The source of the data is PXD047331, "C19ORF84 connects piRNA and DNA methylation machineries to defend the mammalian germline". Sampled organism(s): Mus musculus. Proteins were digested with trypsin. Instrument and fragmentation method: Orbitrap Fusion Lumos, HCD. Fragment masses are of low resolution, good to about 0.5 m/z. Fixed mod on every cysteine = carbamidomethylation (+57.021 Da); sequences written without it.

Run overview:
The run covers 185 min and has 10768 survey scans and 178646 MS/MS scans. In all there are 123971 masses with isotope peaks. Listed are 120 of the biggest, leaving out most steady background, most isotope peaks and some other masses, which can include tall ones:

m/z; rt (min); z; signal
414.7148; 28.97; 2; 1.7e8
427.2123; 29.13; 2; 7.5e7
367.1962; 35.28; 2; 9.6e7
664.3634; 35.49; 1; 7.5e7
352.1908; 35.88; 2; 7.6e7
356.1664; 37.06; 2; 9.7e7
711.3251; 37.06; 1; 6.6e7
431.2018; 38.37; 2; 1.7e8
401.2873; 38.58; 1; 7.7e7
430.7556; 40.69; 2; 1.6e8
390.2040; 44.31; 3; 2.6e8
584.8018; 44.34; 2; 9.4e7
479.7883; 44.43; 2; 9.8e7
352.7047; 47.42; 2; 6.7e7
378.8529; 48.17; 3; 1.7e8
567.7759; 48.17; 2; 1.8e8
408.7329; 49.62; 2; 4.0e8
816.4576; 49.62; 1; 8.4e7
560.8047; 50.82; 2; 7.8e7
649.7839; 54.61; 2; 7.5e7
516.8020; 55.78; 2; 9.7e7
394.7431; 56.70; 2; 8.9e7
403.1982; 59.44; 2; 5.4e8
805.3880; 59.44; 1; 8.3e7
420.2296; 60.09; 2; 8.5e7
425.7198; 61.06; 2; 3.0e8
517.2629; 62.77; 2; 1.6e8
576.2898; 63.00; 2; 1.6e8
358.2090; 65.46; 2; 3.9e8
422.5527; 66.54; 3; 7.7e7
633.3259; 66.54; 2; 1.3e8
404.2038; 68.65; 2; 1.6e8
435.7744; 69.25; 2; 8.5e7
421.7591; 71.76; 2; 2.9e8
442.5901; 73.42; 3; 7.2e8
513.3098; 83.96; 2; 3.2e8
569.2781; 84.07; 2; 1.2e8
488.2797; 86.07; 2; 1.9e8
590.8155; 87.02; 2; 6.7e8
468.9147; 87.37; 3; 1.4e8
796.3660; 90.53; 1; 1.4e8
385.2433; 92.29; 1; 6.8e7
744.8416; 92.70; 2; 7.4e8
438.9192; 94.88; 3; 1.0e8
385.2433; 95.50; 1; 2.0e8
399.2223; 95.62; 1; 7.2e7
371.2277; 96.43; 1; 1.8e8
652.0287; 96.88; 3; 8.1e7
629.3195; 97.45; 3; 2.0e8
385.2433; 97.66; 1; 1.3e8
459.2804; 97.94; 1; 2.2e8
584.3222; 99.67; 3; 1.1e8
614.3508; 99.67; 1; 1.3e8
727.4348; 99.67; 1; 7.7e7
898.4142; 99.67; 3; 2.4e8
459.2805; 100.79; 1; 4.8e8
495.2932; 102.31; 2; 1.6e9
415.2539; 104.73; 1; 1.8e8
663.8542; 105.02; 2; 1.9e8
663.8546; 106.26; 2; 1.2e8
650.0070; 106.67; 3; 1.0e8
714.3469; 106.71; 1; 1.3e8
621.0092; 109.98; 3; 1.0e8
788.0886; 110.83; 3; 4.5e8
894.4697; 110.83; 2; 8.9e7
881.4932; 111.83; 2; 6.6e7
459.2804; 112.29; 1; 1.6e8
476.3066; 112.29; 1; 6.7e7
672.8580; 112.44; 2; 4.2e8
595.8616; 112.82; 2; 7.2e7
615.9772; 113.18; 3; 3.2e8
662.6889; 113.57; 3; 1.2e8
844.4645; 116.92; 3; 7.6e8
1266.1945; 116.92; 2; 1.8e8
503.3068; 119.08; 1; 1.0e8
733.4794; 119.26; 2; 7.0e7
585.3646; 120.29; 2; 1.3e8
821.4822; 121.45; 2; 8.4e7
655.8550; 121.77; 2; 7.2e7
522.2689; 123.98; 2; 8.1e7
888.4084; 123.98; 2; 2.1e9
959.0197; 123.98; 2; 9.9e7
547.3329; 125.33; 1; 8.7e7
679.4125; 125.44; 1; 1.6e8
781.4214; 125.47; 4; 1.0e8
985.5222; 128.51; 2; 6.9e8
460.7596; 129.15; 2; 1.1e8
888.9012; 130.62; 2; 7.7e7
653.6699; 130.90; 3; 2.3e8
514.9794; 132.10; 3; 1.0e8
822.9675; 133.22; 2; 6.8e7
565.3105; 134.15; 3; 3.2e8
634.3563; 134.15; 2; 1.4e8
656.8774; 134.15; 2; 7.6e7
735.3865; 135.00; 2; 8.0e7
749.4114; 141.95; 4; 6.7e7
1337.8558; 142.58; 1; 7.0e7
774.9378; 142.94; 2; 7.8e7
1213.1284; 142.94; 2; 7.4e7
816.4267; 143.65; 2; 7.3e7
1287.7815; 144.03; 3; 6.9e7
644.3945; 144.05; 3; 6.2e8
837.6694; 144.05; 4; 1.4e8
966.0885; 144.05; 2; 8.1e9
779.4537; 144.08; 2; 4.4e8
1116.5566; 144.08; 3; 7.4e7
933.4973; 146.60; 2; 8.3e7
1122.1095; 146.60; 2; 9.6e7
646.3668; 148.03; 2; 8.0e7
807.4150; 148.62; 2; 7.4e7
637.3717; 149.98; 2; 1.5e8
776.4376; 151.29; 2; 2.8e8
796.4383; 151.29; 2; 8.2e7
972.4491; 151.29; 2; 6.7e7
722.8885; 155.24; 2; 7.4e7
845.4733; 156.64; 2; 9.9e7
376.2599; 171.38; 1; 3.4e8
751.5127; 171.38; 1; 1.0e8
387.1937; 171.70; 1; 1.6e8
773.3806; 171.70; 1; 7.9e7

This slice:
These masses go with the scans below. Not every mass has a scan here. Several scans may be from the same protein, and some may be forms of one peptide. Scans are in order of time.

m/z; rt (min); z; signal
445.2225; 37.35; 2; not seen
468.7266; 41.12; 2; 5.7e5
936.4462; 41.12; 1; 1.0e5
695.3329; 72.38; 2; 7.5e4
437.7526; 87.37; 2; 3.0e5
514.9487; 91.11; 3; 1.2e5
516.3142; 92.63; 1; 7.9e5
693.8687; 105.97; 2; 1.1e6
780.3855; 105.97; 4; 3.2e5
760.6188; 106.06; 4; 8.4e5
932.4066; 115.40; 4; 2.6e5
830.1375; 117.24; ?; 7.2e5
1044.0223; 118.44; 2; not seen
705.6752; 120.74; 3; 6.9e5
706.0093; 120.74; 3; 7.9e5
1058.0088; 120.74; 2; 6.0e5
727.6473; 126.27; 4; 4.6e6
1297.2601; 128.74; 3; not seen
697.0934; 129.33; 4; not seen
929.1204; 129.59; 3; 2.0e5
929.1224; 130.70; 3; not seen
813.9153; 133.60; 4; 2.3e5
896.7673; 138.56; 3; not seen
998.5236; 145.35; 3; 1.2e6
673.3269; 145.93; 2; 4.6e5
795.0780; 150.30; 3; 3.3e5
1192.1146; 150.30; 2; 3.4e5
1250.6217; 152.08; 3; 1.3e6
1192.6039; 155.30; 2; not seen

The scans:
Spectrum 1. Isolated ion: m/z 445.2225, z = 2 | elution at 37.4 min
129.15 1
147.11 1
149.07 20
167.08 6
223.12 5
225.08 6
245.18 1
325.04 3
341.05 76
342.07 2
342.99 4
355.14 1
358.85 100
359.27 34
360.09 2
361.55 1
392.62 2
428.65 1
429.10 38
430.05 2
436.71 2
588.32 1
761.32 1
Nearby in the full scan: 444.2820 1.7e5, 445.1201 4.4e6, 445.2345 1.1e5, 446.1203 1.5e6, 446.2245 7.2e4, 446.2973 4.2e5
Peak identities:
m/z 358.85: y3
m/z 342.99: b4
m/z 341.05: y3-H2O
m/z 392.62: y8-H2O++
m/z 325.04: b4-H2O
Proposed sequence: SSPASTPSR
Conf.: probable
Other candidates: none found
Source protein: DNA replication licensing factor MCM4 (Mcm4, P49717)

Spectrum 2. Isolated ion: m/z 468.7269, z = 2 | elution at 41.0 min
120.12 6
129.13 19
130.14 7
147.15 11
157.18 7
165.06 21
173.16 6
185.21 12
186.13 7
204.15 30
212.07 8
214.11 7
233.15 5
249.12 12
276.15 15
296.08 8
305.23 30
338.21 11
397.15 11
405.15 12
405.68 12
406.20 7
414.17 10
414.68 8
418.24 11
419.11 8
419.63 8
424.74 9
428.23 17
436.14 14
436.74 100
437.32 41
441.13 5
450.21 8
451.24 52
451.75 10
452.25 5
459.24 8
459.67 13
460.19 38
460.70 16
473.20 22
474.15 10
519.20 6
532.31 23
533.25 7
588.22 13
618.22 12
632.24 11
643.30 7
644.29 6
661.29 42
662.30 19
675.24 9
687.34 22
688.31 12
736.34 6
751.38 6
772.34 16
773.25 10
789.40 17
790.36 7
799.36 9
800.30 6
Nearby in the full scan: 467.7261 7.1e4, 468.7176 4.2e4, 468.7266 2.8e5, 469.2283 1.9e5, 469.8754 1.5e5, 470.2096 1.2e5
Peak identities:
m/z 147.15: y1
m/z 204.15: y2
m/z 305.23: y3
m/z 418.24: y4
m/z 532.31: y5
m/z 661.29: y6
m/z 789.40: y7
m/z 276.15: b2
m/z 405.15: b3
m/z 519.20: b4
m/z 632.24: b5
m/z 790.36: b7
m/z 129.13: y1-H2O
m/z 643.30: y6-H2O
m/z 772.34: b7-H2O
m/z 120.12: a1
m/z 460.19: parent-H2O++
m/z 533.25: y5 isotope
m/z 662.30: y6 isotope
m/z 773.25: b7-H2O isotope
Proposed sequence: M[+15.9949]QENITGK
Conf.: secure
Other candidates: none found
Source protein: Ribosomal L1 domain-containing protein 1 (Rsl1d1, Q8BVY0)

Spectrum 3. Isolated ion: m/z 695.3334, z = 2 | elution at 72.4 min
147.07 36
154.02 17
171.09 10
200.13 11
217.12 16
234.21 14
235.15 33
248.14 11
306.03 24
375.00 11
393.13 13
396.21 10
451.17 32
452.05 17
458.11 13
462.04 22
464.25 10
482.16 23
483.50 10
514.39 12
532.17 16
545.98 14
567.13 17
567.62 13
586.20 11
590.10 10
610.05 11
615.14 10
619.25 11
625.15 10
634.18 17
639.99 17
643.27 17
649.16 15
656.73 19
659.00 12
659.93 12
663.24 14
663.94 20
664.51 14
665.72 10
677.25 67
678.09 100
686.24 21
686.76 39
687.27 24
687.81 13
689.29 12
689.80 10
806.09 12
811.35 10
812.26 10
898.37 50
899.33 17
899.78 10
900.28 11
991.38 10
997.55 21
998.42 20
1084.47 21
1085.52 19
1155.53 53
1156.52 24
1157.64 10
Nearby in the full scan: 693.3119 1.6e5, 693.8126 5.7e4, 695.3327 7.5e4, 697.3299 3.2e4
Peak identities:
m/z 147.07: y1
m/z 248.14: y2
m/z 482.16: y4
m/z 811.35: y7
m/z 898.37: y8
m/z 997.55: y9
m/z 1084.47: y10
m/z 1155.53: y11
m/z 235.15: b2
m/z 306.03: b3
m/z 393.13: b4
m/z 375.00: b4-H2O
m/z 464.25: a5 or y4-H2O
m/z 686.24: parent-H2O++
m/z 899.33: y8 isotope
m/z 1156.52: y11 isotope
Proposed sequence: SM[+15.9949]ASVSSEIYATK
Conf.: secure
Other candidates: none found
Source protein: Inactive serine/threonine-protein kinase TEX14 (Tex14, Q7M6U3)

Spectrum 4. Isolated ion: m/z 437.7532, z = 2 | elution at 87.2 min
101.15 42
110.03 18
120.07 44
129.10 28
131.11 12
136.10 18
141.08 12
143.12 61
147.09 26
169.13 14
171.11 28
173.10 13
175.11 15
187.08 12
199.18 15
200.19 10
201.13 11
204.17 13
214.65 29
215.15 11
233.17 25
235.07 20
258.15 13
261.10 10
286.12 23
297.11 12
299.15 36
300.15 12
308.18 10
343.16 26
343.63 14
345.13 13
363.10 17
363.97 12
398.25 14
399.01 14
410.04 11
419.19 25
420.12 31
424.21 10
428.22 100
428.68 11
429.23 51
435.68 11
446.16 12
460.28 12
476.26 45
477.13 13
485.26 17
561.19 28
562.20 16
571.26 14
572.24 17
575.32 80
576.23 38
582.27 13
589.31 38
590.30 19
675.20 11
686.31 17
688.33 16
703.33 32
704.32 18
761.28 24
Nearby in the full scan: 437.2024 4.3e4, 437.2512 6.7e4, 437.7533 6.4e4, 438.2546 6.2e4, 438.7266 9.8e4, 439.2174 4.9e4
Peak identities:
m/z 147.09: y1
m/z 363.10: y3
m/z 420.12: y4
m/z 477.13: y5
m/z 576.23: y6
m/z 704.32: y7
m/z 761.28: y8
m/z 171.11: b2
m/z 299.15: b3
m/z 398.25: b4
m/z 345.13: y3-H2O
m/z 686.31: y7-H2O
m/z 582.27: b7-NH3
m/z 143.12: a2
m/z 428.68: parent-H2O++
Proposed sequence: LGKVGGSEK
Conf.: secure
Other candidates: none found
Source protein: Uncharacterized protein (Nxph1, Q3UTH4)

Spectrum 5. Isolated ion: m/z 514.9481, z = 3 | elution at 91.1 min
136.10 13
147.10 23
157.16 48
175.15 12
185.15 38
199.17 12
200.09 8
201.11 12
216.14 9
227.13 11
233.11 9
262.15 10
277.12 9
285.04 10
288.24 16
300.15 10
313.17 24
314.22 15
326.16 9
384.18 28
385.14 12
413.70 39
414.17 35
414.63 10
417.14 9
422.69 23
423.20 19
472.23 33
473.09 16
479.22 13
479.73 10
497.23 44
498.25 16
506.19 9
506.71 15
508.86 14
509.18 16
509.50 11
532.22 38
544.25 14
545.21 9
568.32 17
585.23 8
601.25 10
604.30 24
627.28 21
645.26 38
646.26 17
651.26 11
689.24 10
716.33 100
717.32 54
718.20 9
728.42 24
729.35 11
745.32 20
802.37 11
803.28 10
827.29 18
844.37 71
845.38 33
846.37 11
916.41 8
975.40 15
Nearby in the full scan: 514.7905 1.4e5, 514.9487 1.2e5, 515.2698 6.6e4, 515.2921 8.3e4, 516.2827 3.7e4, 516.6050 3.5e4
Peak identities:
m/z 147.10: y1
m/z 262.15: y2
m/z 472.23: y4
m/z 745.32: y6
m/z 975.40: y8
m/z 384.18: b3
m/z 497.23: b4
m/z 568.32: b5
m/z 585.23: y5 or b10++
m/z 509.18: parent-H2O+++
m/z 498.25: b4 isotope
Proposed sequence: RLNIATECLPLDK
Conf.: secure
Other candidates: none found
Source protein: tRNA methyltransferase 10 homolog C (Trmt10c, Q3UFY8)

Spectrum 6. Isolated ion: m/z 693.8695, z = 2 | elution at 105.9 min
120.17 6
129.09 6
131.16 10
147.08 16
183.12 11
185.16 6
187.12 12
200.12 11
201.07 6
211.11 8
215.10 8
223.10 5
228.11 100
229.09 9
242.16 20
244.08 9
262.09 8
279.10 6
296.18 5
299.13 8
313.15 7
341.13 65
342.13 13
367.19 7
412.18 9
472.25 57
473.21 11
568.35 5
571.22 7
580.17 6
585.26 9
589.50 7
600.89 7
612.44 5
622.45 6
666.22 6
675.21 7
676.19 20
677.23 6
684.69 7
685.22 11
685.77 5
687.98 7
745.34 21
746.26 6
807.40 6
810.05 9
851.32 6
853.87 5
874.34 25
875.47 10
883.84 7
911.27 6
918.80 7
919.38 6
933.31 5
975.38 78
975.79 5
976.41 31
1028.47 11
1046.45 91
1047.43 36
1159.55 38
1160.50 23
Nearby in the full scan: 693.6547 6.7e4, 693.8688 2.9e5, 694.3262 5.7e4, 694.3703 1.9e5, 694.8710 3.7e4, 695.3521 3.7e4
Against scan 5, the neutral mass is about 156.10 Da lighter. Shared peaks include that scan's y1, y2, y4, y6 and y8. Moved by the same mass: scan 5's b3 to 228.11 (b2 here), b4 to 341.13 (b3 here), b5 to 412.18 (b4 here).
Peak identities:
m/z 147.08: y1
m/z 262.09: y2
m/z 472.25: y4
m/z 585.26: y5
m/z 745.34: y6
m/z 874.34: y7
m/z 975.38: y8
m/z 1046.45: y9
m/z 1159.55: y10
m/z 580.17: y10++
m/z 228.11: b2
m/z 341.13: b3
m/z 412.18: b4
m/z 129.09: y1-H2O
m/z 244.08: y2-H2O
m/z 568.35: y5-NH3
m/z 1028.47: y9-H2O
m/z 211.11: b2-NH3
m/z 200.12: a2
m/z 313.15: a3
m/z 473.21: y4 isotope
m/z 746.26: y6 isotope
m/z 875.47: y7 isotope
m/z 1047.43: y9 isotope
m/z 1160.50: y10 isotope
Proposed sequence: LNIATECLPLDK
Conf.: secure
Other candidates: none found
Source protein: tRNA methyltransferase 10 homolog C (Trmt10c, Q3UFY8)

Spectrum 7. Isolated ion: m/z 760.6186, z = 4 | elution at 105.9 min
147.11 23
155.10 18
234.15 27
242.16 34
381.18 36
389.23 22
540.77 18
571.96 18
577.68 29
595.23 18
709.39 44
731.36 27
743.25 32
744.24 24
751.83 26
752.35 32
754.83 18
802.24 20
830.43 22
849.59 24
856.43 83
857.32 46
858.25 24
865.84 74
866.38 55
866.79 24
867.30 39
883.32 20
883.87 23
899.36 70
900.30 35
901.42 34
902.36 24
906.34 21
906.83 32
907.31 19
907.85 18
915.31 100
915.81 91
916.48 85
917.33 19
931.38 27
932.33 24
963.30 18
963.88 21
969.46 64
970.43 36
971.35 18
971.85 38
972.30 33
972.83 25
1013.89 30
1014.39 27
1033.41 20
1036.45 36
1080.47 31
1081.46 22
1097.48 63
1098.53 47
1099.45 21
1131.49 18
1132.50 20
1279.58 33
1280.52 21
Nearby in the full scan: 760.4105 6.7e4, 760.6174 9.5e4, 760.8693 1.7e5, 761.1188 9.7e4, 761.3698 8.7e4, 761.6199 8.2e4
Peak identities:
m/z 147.11: y1
m/z 234.15: y2
m/z 381.18: y3
m/z 595.23: y5
m/z 709.39: y6
m/z 856.43: y7
m/z 969.46: y8
m/z 1097.48: y9
m/z 1014.39: y17++
m/z 752.35: y19+++
m/z 802.24: b14++
m/z 865.84: b15++
m/z 577.68: b15+++
m/z 971.85: b17++
m/z 1036.45: b18++
m/z 849.59: b22+++
m/z 906.34: b16-H2O++
m/z 915.31: b8 or b16++
m/z 857.32: y7 isotope
m/z 970.43: y8 isotope
m/z 1098.53: y9 isotope
Proposed sequence: LM[+31.9898]DHVGTEPSMKEDQVIQLM[+15.9949]NTIFSK
Conf.: outside chance
Other candidates: LMDHVGTEPSM[+31.9898]KEDQVIQLM[+15.9949]NTIFSK (outside chance)
Source protein: Dolichyl-diphosphooligosaccharide--protein glycosyltransferase subunit 2 (Rpn2, Q9DBG6), if the peptide is right

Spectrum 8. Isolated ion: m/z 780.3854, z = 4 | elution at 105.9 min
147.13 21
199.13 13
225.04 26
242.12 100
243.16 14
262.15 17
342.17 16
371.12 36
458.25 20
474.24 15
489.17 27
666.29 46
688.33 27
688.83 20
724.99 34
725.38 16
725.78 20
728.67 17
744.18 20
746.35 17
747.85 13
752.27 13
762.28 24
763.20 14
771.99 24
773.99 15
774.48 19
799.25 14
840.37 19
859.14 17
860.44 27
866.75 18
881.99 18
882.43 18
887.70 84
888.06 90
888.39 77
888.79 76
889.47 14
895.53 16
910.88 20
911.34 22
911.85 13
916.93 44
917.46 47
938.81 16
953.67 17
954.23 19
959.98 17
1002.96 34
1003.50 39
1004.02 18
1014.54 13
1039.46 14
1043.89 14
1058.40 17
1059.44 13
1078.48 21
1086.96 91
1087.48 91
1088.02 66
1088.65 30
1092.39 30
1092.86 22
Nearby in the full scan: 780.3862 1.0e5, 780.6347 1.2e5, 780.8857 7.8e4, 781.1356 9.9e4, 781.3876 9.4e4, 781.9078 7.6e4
Peak identities:
m/z 147.13: y1
m/z 262.15: y2
m/z 474.24: y4
m/z 840.37: y7
m/z 911.34: y8
m/z 1058.40: y9
m/z 1003.50: y18++
m/z 1087.48: y20++
m/z 724.99: y20+++
m/z 888.06: y24+++
m/z 916.93: y25+++
m/z 959.98: y26+++
m/z 242.12: b2
m/z 371.12: b3
m/z 458.25: b4
m/z 799.25: b7
m/z 225.04: b2-NH3
m/z 666.29: b6-H2O
m/z 910.88: y16++ or y25-H2O+++
m/z 1059.44: y9 isotope
Proposed sequence: LQESPEDM[+15.9949]PAGQTPHTIVLFAHNDLVDK
Conf.: secure
Other candidates: none found
Source protein: DNA replication licensing factor MCM4 (Mcm4, P49717)

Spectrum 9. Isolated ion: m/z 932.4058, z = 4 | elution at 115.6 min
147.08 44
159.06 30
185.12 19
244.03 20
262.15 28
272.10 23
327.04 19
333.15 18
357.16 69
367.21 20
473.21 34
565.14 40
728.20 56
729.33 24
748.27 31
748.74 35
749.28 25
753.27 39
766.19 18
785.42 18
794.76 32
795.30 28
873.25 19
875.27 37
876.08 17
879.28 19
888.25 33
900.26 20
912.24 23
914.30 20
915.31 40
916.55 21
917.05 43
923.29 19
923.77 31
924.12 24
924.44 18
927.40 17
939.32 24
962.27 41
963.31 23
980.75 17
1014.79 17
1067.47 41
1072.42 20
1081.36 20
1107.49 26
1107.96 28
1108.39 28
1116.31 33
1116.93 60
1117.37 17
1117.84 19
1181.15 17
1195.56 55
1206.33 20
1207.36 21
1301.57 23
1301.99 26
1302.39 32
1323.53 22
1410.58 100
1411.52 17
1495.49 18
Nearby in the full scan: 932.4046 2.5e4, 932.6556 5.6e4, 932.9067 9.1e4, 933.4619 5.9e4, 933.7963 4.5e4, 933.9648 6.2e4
Peak identities:
m/z 262.15: y2
m/z 565.14: y5
m/z 728.20: y6
m/z 875.27: y7
m/z 962.27: y8
m/z 1495.49: y13
m/z 748.27: y13++
m/z 1181.15: y32+++
m/z 244.03: b3
m/z 367.21: b8++
m/z 980.75: b18++
m/z 1081.36: b20++
m/z 1116.93: b21++
m/z 1301.99: b25++
m/z 1323.53: y11-H2O
m/z 159.06: a2
m/z 1072.42: b20-NH3++ or b20-H2O++
m/z 1107.49: b21-H2O++ or y9-H2O
m/z 729.33: y6 isotope
m/z 876.08: y7 isotope
m/z 963.31: y8 isotope
Proposed sequence: ADGATSDDLDLHDDRLSYLSAPGSEYSM[+15.9949]YSTDSR
Conf.: probable
Other candidates: none found
Source protein: Tight junction protein 1 (Tjp1, P39447)

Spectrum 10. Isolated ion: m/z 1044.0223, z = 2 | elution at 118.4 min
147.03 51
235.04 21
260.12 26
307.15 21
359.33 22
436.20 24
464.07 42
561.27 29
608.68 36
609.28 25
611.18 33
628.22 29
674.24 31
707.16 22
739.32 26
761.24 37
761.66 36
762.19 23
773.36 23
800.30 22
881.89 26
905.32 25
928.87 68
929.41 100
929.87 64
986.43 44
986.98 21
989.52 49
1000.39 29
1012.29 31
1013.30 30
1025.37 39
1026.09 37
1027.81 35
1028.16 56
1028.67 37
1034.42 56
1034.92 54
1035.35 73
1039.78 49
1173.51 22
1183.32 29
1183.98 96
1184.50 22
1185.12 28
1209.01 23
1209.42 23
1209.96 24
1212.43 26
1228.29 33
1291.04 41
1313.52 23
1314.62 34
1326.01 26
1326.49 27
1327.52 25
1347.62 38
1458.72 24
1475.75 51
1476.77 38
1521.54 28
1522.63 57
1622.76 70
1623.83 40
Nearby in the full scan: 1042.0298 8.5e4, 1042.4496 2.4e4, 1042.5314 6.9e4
Peak identities:
m/z 147.03: y1
m/z 260.12: y2
m/z 359.33: y3
m/z 561.27: y5
m/z 773.36: y7
m/z 1347.62: y13
m/z 1475.75: y14
m/z 1622.76: y15
m/z 929.41: y17++
m/z 986.43: y18++
m/z 464.07: b4
m/z 611.18: b5
m/z 739.32: b6
m/z 1012.29: b9
m/z 1313.52: b12
m/z 1458.72: y14-NH3
m/z 1183.32: b11-NH3
m/z 436.20: a4
m/z 674.24: y6 or y13++
m/z 1034.42: parent-H2O++
m/z 1476.77: y14 isotope
m/z 1623.83: y15 isotope
Proposed sequence: DNPHFQSGETSIVISDVLK as its M+1 isotope
Conf.: uncertain
Other candidates: DNPHFQ[+0.9840]SGETSIVISDVLK (outside chance)
Source protein: Tight junction protein 1 (Tjp1, P39447)

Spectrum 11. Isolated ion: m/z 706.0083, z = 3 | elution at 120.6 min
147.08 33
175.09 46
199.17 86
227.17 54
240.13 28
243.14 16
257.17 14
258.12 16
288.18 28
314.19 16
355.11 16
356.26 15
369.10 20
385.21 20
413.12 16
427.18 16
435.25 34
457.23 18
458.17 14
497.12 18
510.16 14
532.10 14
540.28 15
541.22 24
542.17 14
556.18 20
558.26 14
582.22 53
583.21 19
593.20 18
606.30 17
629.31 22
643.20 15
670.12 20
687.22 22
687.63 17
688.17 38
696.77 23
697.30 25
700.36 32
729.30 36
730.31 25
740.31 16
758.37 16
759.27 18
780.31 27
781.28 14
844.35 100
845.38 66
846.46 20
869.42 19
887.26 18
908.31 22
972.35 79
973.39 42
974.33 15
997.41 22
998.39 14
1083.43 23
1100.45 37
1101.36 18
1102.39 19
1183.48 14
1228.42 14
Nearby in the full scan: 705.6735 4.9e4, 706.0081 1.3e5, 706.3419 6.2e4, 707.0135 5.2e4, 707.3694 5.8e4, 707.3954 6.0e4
Peak identities:
m/z 175.09: y1
m/z 288.18: y2
m/z 435.25: y3
m/z 582.22: y4
m/z 729.30: y5
m/z 844.35: y6
m/z 972.35: y7
m/z 1100.45: y8
m/z 1228.42: y9
m/z 227.17: b2
m/z 457.23: b4
m/z 558.26: b5
m/z 629.31: b6
m/z 758.37: b7
m/z 887.26: b8
m/z 1083.43: y8-NH3
m/z 540.28: b5-H2O
m/z 740.31: b7-H2O
m/z 869.42: b8-H2O
m/z 997.41: b9-H2O
m/z 199.17: a2
m/z 583.21: y4 isotope
m/z 845.38: y6 isotope
m/z 973.39: y7 isotope
m/z 998.39: b9-H2O isotope
m/z 1101.36: y8 isotope
Proposed sequence: LLETTAEEQQQDFM[+15.9949]FLR as its M+1 isotope
Conf.: secure
Other candidates: none found
Source protein: tRNA methyltransferase 10 homolog C (Trmt10c, Q3UFY8)

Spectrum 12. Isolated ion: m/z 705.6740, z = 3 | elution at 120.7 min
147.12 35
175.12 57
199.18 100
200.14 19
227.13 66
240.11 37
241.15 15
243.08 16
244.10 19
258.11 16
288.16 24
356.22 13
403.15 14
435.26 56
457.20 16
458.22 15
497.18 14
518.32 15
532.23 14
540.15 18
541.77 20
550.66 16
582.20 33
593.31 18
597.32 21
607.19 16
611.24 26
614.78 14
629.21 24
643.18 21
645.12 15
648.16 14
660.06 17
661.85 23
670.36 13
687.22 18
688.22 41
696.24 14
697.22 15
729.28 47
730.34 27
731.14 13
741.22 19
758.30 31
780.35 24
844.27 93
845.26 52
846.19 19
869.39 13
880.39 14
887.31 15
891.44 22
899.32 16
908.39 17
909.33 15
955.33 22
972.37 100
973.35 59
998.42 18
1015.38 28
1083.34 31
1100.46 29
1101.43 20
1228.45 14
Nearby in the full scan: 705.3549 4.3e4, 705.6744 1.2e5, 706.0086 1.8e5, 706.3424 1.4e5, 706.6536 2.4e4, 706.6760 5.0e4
Peak identities:
m/z 175.12: y1
m/z 288.16: y2
m/z 435.26: y3
m/z 582.20: y4
m/z 729.28: y5
m/z 844.27: y6
m/z 972.37: y7
m/z 1100.46: y8
m/z 550.66: y8++
m/z 1228.45: y9
m/z 614.78: y9++
m/z 880.39: y14++
m/z 227.13: b2
m/z 356.22: b3
m/z 457.20: b4
m/z 629.21: b6
m/z 758.30: b7
m/z 887.31: b8
m/z 1015.38: b9
m/z 955.33: y7-NH3
m/z 670.36: y10-H2O++
m/z 540.15: b5-H2O
m/z 611.24: b6-H2O
m/z 998.42: b9-NH3
m/z 199.18: a2
m/z 845.26: y6 isotope
m/z 973.35: y7 isotope
m/z 1101.43: y8 isotope
Proposed sequence: LLETTAEEQQQDFM[+15.9949]FLR
Conf.: secure
Other candidates: none found
Source protein: tRNA methyltransferase 10 homolog C (Trmt10c, Q3UFY8)

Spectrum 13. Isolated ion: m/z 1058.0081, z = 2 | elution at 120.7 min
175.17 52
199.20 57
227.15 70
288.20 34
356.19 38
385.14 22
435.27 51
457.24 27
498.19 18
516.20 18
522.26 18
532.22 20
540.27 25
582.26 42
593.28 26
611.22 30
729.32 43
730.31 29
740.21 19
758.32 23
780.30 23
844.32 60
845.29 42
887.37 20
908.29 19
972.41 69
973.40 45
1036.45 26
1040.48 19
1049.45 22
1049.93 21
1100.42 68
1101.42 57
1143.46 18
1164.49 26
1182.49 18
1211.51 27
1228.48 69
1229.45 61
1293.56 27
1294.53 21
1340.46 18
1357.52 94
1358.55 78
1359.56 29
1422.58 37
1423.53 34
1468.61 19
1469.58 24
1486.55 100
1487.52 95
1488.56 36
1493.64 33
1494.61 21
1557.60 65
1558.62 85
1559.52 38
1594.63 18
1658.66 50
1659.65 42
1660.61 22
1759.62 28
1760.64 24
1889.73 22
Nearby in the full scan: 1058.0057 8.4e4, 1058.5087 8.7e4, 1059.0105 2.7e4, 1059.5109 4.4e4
Same neutral mass as scan 12, at another charge and at about the same time. Recurring here: scan 12's y2, y3, y4, y5, y6, y7, y8 and y9.
Peak identities:
m/z 175.17: y1
m/z 288.20: y2
m/z 435.27: y3
m/z 582.26: y4
m/z 729.32: y5
m/z 844.32: y6
m/z 972.41: y7
m/z 1100.42: y8
m/z 1228.48: y9
m/z 1357.52: y10
m/z 1486.55: y11
m/z 1557.60: y12
m/z 1658.66: y13
m/z 1759.62: y14
m/z 227.15: b2
m/z 356.19: b3
m/z 457.24: b4
m/z 758.32: b7
m/z 887.37: b8
m/z 1143.46: b10
m/z 1211.51: y9-NH3
m/z 1340.46: y10-NH3
m/z 1468.61: y11-H2O
m/z 1469.58: y11-NH3
m/z 540.27: b5-H2O
m/z 611.22: b6-H2O
m/z 740.21: b7-H2O
m/z 199.20: a2
m/z 1049.93: parent-NH3++
m/z 845.29: y6 isotope
m/z 973.40: y7 isotope
m/z 1101.42: y8 isotope
m/z 1229.45: y9 isotope
m/z 1358.55: y10 isotope
m/z 1487.52: y11 isotope
m/z 1659.65: y13 isotope
m/z 1760.64: y14 isotope
Proposed sequence: LLETTAEEQQQDFM[+15.9949]FLR
Conf.: secure
Other candidates: none found
Source protein: tRNA methyltransferase 10 homolog C (Trmt10c, Q3UFY8)

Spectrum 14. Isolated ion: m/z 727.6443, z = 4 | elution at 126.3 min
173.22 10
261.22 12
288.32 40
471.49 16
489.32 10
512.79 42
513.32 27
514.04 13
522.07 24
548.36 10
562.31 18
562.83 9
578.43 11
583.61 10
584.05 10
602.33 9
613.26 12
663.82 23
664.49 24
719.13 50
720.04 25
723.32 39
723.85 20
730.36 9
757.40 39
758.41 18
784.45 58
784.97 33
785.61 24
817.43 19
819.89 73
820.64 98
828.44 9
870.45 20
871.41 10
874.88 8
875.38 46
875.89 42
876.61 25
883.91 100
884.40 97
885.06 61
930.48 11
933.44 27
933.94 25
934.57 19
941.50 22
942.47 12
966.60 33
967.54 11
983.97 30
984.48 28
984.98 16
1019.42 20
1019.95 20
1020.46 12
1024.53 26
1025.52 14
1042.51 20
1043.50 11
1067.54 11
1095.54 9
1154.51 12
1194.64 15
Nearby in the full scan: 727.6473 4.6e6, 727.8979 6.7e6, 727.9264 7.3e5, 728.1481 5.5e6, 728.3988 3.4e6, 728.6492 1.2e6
Peak identities:
m/z 288.32: y2
m/z 602.33: y5
m/z 730.36: y6
m/z 817.43: y7
m/z 930.48: y8
m/z 1067.54: y9
m/z 1154.51: y10
m/z 663.82: y12++
m/z 784.45: y14++
m/z 819.89: y15++
m/z 883.91: y16++
m/z 933.44: y17++
m/z 983.97: y18++
m/z 1019.42: y19++
m/z 757.40: b7
m/z 870.45: b8
m/z 941.50: b9
m/z 471.49: b9++
m/z 1042.51: b10
m/z 522.07: b10++
m/z 1024.53: b10-H2O
m/z 723.32: parent-H2O++++
m/z 758.41: b7 isotope
m/z 871.41: b8 isotope
m/z 942.47: b9 isotope
m/z 1025.52: b10-H2O isotope
m/z 1043.50: b10 isotope
Proposed sequence: LGKEETVLATVQALQTASHLSQQADLR
Conf.: secure
Other candidates: none found
Source protein: Dolichyl-diphosphooligosaccharide--protein glycosyltransferase subunit 2 (Rpn2, Q9DBG6)

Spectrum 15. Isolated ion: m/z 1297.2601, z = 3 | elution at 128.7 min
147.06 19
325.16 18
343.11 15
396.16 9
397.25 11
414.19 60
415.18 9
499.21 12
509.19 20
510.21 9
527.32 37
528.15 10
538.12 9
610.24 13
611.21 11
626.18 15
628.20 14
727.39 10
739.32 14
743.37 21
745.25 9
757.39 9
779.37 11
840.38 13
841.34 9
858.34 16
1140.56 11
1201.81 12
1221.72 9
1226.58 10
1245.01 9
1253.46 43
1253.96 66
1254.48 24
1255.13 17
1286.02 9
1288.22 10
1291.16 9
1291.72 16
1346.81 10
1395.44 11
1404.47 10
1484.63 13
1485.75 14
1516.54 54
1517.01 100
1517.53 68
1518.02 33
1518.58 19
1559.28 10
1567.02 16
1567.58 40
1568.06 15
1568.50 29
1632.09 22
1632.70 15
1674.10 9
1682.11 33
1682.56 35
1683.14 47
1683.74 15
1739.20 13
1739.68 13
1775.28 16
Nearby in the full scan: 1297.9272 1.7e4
Peak identities:
m/z 147.06: y1
m/z 538.12: y4
m/z 779.37: y6
m/z 1140.56: y19++
m/z 1253.96: y21++
m/z 1346.81: y23++
m/z 1517.01: y26++
m/z 1567.58: y27++
m/z 1632.09: y28++
m/z 1682.56: y29++
m/z 1739.20: y30++
m/z 343.11: b3
m/z 414.19: b4
m/z 527.32: b5
m/z 628.20: b6
m/z 757.39: b7
m/z 858.34: b8
m/z 325.16: b3-H2O
m/z 396.16: b4-H2O
m/z 397.25: b4-NH3
m/z 509.19: b5-H2O
m/z 610.24: b6-H2O
m/z 739.32: b7-H2O
m/z 840.38: b8-H2O
m/z 1245.01: y21-NH3++ or y21-H2O++
m/z 415.18: b4 isotope
m/z 528.15: b5 isotope
Proposed sequence: LTQAITETPENSVPEAEVEDDEGWM[+15.9949]SHVLQFEDK
Conf.: probable
Other candidates: none found
Source protein: Spliceosome-associated protein CWC27 homolog (Cwc27, Q3TKY6)

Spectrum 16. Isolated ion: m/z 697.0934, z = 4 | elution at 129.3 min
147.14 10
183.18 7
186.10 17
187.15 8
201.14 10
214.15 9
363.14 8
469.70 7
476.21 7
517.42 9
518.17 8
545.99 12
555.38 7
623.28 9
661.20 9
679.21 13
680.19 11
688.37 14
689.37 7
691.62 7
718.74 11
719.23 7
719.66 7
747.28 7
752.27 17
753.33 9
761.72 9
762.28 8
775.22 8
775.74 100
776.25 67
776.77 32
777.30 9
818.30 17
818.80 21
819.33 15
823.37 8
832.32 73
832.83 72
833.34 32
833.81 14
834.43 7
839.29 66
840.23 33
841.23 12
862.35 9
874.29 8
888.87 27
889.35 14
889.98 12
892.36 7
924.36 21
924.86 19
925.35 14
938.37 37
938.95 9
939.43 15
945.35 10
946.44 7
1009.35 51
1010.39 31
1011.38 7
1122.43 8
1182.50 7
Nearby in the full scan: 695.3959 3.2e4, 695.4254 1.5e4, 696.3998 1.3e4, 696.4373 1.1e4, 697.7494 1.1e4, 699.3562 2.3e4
Peak identities:
m/z 147.14: y1
m/z 363.14: y3
m/z 476.21: y4
m/z 623.28: y5
m/z 752.27: y6
m/z 839.29: y7
m/z 938.37: y8
m/z 469.70: y8++
m/z 1009.35: y9
m/z 1122.43: y10
m/z 661.20: b12++
m/z 718.74: b13++
m/z 775.74: b14++
m/z 832.32: b15++
m/z 888.87: b16++
m/z 924.36: b17++
m/z 823.37: b15-H2O++
m/z 753.33: y6 isotope
m/z 840.23: y7 isotope
m/z 1010.39: y9 isotope
Proposed sequence: IGHTGM[+15.9949]ETEHIVDNILAVSEM[+15.9949]LSEK
Conf.: secure
Other candidates: none found
Source protein: Ribosomal L1 domain-containing protein 1 (Rsl1d1, Q8BVY0)

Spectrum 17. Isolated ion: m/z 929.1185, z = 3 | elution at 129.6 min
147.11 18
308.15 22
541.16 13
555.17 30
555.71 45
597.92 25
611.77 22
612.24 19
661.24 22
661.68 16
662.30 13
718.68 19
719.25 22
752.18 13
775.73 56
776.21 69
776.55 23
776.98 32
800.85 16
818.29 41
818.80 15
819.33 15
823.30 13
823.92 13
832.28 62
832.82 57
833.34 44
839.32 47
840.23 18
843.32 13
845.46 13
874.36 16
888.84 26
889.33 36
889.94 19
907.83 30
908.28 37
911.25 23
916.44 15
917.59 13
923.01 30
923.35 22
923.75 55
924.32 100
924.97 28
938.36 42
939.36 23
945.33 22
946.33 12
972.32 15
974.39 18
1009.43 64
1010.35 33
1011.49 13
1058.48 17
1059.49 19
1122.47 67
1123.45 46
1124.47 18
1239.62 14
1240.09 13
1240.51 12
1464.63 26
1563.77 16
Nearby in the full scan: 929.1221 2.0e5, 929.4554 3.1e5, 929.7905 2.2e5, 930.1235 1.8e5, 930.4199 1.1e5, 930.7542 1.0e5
Same neutral mass as scan 16, in a different charge state and at about the same time. Shared peaks include that scan's b16++, b17++, y1, y6, y7, y8, y9 and y10.
Peak identities:
m/z 147.11: y1
m/z 752.18: y6
m/z 839.32: y7
m/z 938.36: y8
m/z 1009.43: y9
m/z 1122.47: y10
m/z 1464.63: y13
m/z 1563.77: y14
m/z 907.83: y16++
m/z 1239.62: y22++
m/z 308.15: b3
m/z 843.32: b8
m/z 972.32: b9
m/z 611.77: b11++
m/z 661.24: b12++
m/z 718.68: b13++
m/z 776.21: b14++
m/z 832.28: b15++
m/z 889.33: b16++
m/z 924.32: b17++
m/z 974.39: b18++
m/z 823.30: b15-H2O++
m/z 555.17: b10++ or b15+++
m/z 923.01: parent-H2O+++
m/z 840.23: y7 isotope
m/z 939.36: y8 isotope
m/z 1010.35: y9 isotope
m/z 1123.45: y10 isotope
Proposed sequence: IGHTGM[+15.9949]ETEHIVDNILAVSEM[+15.9949]LSEK
Conf.: secure
Other candidates: none found
Source protein: Ribosomal L1 domain-containing protein 1 (Rsl1d1, Q8BVY0)

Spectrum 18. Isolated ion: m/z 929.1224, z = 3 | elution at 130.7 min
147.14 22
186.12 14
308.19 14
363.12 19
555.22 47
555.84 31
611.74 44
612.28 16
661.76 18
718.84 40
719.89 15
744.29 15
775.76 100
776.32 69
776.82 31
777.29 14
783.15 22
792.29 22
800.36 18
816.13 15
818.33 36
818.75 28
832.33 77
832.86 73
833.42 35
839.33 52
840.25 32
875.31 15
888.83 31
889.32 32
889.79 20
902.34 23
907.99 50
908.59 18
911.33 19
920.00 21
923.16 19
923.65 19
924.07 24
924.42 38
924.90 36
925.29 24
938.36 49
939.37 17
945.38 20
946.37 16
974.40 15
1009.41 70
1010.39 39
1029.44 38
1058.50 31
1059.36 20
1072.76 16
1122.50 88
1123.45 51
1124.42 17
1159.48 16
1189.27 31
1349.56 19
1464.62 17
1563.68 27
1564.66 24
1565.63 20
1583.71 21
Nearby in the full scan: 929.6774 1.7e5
The same neutral mass as scan 16, in a different charge state. Shared peaks include scan 16's b16++, b17++, y1, y3, y7, y8, y9 and y10.
Peak identities:
m/z 147.14: y1
m/z 363.12: y3
m/z 839.33: y7
m/z 938.36: y8
m/z 1009.41: y9
m/z 1122.50: y10
m/z 1349.56: y12
m/z 1464.62: y13
m/z 1563.68: y14
m/z 1189.27: y21++
m/z 308.19: b3
m/z 611.74: b11++
m/z 661.76: b12++
m/z 718.84: b13++
m/z 775.76: b14++
m/z 832.33: b15++
m/z 889.32: b16++
m/z 924.42: b17++
m/z 974.40: b18++
m/z 555.22: b10++ or b15+++
m/z 923.16: parent-H2O+++
m/z 840.25: y7 isotope
m/z 939.37: y8 isotope
m/z 1010.39: y9 isotope
m/z 1123.45: y10 isotope
m/z 1564.66: y14 isotope
Proposed sequence: IGHTGM[+15.9949]ETEHIVDNILAVSEM[+15.9949]LSEK
Conf.: secure
Other candidates: none found
Source protein: Ribosomal L1 domain-containing protein 1 (Rsl1d1, Q8BVY0)

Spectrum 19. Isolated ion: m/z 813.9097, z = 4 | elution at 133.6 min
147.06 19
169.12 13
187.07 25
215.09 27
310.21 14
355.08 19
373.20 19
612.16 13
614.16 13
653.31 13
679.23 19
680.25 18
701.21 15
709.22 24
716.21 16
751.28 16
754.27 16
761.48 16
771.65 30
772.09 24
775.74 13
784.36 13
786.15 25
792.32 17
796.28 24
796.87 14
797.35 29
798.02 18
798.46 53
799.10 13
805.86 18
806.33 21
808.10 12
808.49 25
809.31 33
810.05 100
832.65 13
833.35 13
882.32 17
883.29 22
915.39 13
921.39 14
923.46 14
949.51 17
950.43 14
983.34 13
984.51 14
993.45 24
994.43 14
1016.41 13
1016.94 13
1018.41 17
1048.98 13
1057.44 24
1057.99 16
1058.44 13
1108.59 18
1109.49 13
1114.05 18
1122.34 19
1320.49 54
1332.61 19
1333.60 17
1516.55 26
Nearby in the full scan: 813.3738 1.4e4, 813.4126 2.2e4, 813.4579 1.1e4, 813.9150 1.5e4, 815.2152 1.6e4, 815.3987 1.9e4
Against scan 18, this peptide measures about 467.26 Da heavier. Recurring here: scan 18's b14++, b15++ and y1.
Peak identities:
m/z 147.06: y1
m/z 373.20: y3
m/z 187.07: y3++
m/z 614.16: y5
m/z 1016.41: y18++
m/z 761.48: y20+++
m/z 775.74: b14++
m/z 832.65: b15++
m/z 923.46: b25+++
m/z 993.45: b27+++
m/z 798.46: y21-H2O+++ or y21-NH3+++
m/z 1320.49: b24++ or y23++
m/z 809.31: parent-H2O++++
Proposed sequence: IGHTGM[+15.9949]ETEHIVDNILAVSEM[+15.9949]LSEKLPEK
Conf.: probable
Other candidates: none found
Source protein: Ribosomal L1 domain-containing protein 1 (Rsl1d1, Q8BVY0)

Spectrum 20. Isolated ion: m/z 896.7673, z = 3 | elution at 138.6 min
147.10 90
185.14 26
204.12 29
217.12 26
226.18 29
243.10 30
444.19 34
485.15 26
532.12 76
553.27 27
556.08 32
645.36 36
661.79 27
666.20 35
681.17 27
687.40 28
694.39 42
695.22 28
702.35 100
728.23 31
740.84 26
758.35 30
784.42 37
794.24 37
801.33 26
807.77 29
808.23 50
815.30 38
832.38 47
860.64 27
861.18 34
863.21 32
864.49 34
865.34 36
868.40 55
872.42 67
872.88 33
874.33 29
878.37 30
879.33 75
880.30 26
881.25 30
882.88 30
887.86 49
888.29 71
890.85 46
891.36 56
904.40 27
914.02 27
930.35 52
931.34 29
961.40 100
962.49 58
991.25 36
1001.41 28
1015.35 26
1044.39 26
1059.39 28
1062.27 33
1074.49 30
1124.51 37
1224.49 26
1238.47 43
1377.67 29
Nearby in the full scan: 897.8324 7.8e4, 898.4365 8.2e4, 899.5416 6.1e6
Peak identities:
m/z 147.10: y1
m/z 204.12: y2
m/z 532.12: y6
m/z 645.36: y7
m/z 702.35: y8
m/z 930.35: y10
m/z 1059.39: y11
m/z 728.23: b8
m/z 890.85: parent-H2O+++
m/z 931.34: y10 isotope
Proposed sequence: QGPSSGTLSAQLEEDEEDLGIGGLTGK
Conf.: probable
Other candidates: none found
Source protein: Gamma-tubulin complex component 4 (Tubgcp4, Q9D4F8)

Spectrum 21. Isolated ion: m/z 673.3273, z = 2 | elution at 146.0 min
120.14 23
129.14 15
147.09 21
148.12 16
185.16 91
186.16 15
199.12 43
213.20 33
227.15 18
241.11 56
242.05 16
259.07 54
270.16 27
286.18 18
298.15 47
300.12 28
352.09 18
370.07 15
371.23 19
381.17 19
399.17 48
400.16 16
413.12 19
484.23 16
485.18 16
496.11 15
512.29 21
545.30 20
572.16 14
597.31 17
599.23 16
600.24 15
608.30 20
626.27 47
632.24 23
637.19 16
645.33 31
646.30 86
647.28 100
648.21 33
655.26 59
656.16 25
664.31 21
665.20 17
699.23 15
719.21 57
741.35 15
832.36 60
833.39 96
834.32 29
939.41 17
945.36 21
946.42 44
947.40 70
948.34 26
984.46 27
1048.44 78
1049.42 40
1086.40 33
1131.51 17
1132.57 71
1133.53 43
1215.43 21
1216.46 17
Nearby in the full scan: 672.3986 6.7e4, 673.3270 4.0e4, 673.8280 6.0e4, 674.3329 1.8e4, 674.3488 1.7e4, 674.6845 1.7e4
Peak identities: -
Proposed sequence: none found

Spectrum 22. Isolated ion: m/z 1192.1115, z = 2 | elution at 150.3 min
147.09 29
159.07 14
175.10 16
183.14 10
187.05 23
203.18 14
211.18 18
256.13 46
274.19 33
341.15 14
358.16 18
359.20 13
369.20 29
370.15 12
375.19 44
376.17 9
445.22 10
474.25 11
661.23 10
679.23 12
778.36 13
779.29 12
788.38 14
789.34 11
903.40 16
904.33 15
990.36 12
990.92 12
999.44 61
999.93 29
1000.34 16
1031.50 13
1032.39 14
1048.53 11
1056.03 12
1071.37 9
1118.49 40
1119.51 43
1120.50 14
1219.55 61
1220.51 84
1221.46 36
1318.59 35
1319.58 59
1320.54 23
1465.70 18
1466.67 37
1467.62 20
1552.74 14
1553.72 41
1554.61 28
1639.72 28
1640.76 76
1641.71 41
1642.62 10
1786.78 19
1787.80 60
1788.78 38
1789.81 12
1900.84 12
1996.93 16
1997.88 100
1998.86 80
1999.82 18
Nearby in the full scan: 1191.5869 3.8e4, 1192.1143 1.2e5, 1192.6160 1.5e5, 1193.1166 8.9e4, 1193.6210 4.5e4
Peak identities:
m/z 175.10: y1
m/z 375.19: y3
m/z 474.25: y4
m/z 788.38: y7
m/z 903.40: y8
m/z 1031.50: y9
m/z 1118.49: y10
m/z 1219.55: y11
m/z 1318.59: y12
m/z 1465.70: y13
m/z 1552.74: y14
m/z 1639.72: y15
m/z 1786.78: y16
m/z 1996.93: y18
m/z 999.44: y18++
m/z 1056.03: y19++
m/z 187.05: b2
m/z 274.19: b3
m/z 358.16: y3-NH3
m/z 256.13: b3-H2O
m/z 369.20: b4-H2O
m/z 1048.53: b10-NH3
m/z 159.07: a2
m/z 376.17: y3 isotope
Proposed sequence: SVSLPIFSSFVTSQDENAVSLR
Conf.: secure
Other candidates: none found
Source protein: Ribosomal L1 domain-containing protein 1 (Rsl1d1, Q8BVY0)

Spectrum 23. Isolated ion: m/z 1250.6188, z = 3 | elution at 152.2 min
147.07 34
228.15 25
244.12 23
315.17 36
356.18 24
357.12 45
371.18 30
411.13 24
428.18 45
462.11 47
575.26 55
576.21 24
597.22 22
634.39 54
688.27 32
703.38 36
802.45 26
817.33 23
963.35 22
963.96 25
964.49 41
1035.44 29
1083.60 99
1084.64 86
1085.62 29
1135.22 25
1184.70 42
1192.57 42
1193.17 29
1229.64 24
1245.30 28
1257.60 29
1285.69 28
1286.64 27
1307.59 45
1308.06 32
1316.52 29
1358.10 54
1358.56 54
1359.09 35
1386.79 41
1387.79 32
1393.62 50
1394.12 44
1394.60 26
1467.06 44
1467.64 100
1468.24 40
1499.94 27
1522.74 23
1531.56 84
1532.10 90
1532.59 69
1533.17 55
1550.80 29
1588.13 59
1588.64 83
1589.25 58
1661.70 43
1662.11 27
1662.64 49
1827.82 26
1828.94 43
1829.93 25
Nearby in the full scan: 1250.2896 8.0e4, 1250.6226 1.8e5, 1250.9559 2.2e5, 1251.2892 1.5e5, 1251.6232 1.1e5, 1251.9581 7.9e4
Peak identities:
m/z 371.18: y3
m/z 703.38: y6
m/z 802.45: y7
m/z 1083.60: y10
m/z 1184.70: y11
m/z 1285.69: y12
m/z 1386.79: y13
m/z 1827.82: y16
m/z 963.96: y17++
m/z 1135.22: y21++
m/z 1192.57: y22++
m/z 1257.60: y23++
m/z 1307.59: y24++
m/z 1358.56: y25++
m/z 1393.62: y26++
m/z 1467.64: y27++
m/z 1532.10: y28++
m/z 1588.13: y29++
m/z 1661.70: y30++
m/z 228.15: b2
m/z 357.12: b3
m/z 428.18: b4
m/z 575.26: b5
m/z 688.27: b6
m/z 817.33: b7
m/z 1035.44: b9
m/z 1522.74: y28-H2O++
m/z 411.13: b4-NH3
m/z 576.21: b5 isotope
m/z 1286.64: y12 isotope
m/z 1387.79: y13 isotope
Proposed sequence: INEAFIEM[+15.9949]ATTEDAQ[+0.9840]AAVDYYTTTPALVFGKPVR
Conf.: favoured
Other candidates: none found
Source protein: Matrin-3 (Matr3, Q8K310), if the peptide is right

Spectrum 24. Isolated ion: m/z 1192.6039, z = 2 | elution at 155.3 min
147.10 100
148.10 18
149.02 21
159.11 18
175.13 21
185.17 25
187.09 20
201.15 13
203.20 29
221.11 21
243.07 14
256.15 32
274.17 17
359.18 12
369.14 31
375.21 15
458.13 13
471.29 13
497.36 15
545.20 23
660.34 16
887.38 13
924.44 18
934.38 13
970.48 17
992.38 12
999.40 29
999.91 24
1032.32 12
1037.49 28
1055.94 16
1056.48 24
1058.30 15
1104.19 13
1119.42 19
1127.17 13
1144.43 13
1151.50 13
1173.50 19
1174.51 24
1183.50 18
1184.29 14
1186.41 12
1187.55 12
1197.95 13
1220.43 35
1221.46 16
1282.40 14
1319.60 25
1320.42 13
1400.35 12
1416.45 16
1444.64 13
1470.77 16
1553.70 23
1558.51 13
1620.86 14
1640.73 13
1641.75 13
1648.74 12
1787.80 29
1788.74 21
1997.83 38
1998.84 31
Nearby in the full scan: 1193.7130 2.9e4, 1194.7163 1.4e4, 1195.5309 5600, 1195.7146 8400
Relative to scan 22, this peptide measures about 0.98 Da heavier. Recurring here: that scan's b2, b3, y1, y3, y18++ and y19++.
Peak identities:
m/z 175.13: y1
m/z 375.21: y3
m/z 545.20: y5
m/z 660.34: y6
m/z 1032.32: y9
m/z 1119.42: y10
m/z 1220.43: y11
m/z 1319.60: y12
m/z 1553.70: y14
m/z 1640.73: y15
m/z 1787.80: y16
m/z 1997.83: y18
m/z 999.40: y18++
m/z 1055.94: y19++
m/z 187.09: b2
m/z 274.17: b3
m/z 887.38: y8-NH3
m/z 256.15: b3-H2O
m/z 369.14: b4-H2O
m/z 159.11: a2
m/z 359.18: a4
m/z 1037.49: a10
m/z 1183.50: parent-H2O++
m/z 1221.46: y11 isotope
m/z 1320.42: y12 isotope
m/z 1641.75: y15 isotope
m/z 1788.74: y16 isotope
m/z 1998.84: y18 isotope
Proposed sequence: SVSLPIFSSFVTSQDEN[+0.9840]AVSLR
Conf.: secure
Other candidates: none found
Source protein: Ribosomal L1 domain-containing protein 1 (Rsl1d1, Q8BVY0)

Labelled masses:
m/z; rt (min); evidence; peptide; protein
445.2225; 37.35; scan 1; SSPASTPSR; Mcm4
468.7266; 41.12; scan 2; M[+15.9949]QENITGK; Rsl1d1
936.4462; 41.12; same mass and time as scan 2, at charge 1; M[+15.9949]QENITGK; Rsl1d1
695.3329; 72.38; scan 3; SM[+15.9949]ASVSSEIYATK; Tex14
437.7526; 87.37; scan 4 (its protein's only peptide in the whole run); LGKVGGSEK; Nxph1 (rests on one peptide)
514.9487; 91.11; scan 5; RLNIATECLPLDK; Trmt10c
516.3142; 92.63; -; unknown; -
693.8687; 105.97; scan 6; LNIATECLPLDK; Trmt10c
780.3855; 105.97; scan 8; LQESPEDM[+15.9949]PAGQTPHTIVLFAHNDLVDK; Mcm4
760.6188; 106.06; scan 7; LM[+31.9898]DHVGTEPSMKEDQVIQLM[+15.9949]NTIFSK (only a guess); Rpn2, if the peptide is right
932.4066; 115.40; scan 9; ADGATSDDLDLHDDRLSYLSAPGSEYSM[+15.9949]YSTDSR; Tjp1
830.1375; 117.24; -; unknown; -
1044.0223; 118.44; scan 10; DNPHFQSGETSIVISDVLK as its M+1 isotope (uncertain); Tjp1
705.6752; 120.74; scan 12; LLETTAEEQQQDFM[+15.9949]FLR; Trmt10c
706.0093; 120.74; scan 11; LLETTAEEQQQDFM[+15.9949]FLR as its M+1 isotope; Trmt10c
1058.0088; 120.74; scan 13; LLETTAEEQQQDFM[+15.9949]FLR; Trmt10c
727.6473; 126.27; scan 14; LGKEETVLATVQALQTASHLSQQADLR; Rpn2
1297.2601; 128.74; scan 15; LTQAITETPENSVPEAEVEDDEGWM[+15.9949]SHVLQFEDK; Cwc27
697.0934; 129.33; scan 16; IGHTGM[+15.9949]ETEHIVDNILAVSEM[+15.9949]LSEK; Rsl1d1
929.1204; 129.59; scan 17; IGHTGM[+15.9949]ETEHIVDNILAVSEM[+15.9949]LSEK; Rsl1d1
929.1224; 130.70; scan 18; IGHTGM[+15.9949]ETEHIVDNILAVSEM[+15.9949]LSEK; Rsl1d1
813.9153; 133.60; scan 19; IGHTGM[+15.9949]ETEHIVDNILAVSEM[+15.9949]LSEKLPEK; Rsl1d1
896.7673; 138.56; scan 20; QGPSSGTLSAQLEEDEEDLGIGGLTGK; Tubgcp4
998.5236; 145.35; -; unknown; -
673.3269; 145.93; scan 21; unknown; -
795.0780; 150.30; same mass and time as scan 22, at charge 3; SVSLPIFSSFVTSQDENAVSLR; Rsl1d1
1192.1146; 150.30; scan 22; SVSLPIFSSFVTSQDENAVSLR; Rsl1d1
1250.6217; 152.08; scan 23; INEAFIEM[+15.9949]ATTEDAQ[+0.9840]AAVDYYTTTPALVFGKPVR (uncertain); Matr3, if the peptide is right
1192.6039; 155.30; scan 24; SVSLPIFSSFVTSQDEN[+0.9840]AVSLR; Rsl1d1

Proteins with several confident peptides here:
- Scans 1 and 8: 2 peptides of DNA replication licensing factor MCM4 (Mcm4, P49717). These scans cover residues 2-10 and 353-380 of its 862 residues.
- Scans 2, 16, 17, 18, 19, 22 and 24: 4 peptides of Ribosomal L1 domain-containing protein 1 (Rsl1d1, Q8BVY0). These scans cover residues 215-243, 257-278 and 368-375 of its 452 residues.
- Scans 5, 6, 11, 12 and 13: 3 peptides of tRNA methyltransferase 10 homolog C (Trmt10c, Q3UFY8). These scans cover residues 160-176 and 323-335 of its 414 residues.
- Scans 9 and 10: 2 peptides of Tight junction protein 1 (Tjp1, P39447). These scans cover residues 43-61 and 805-838 of its 1745 residues.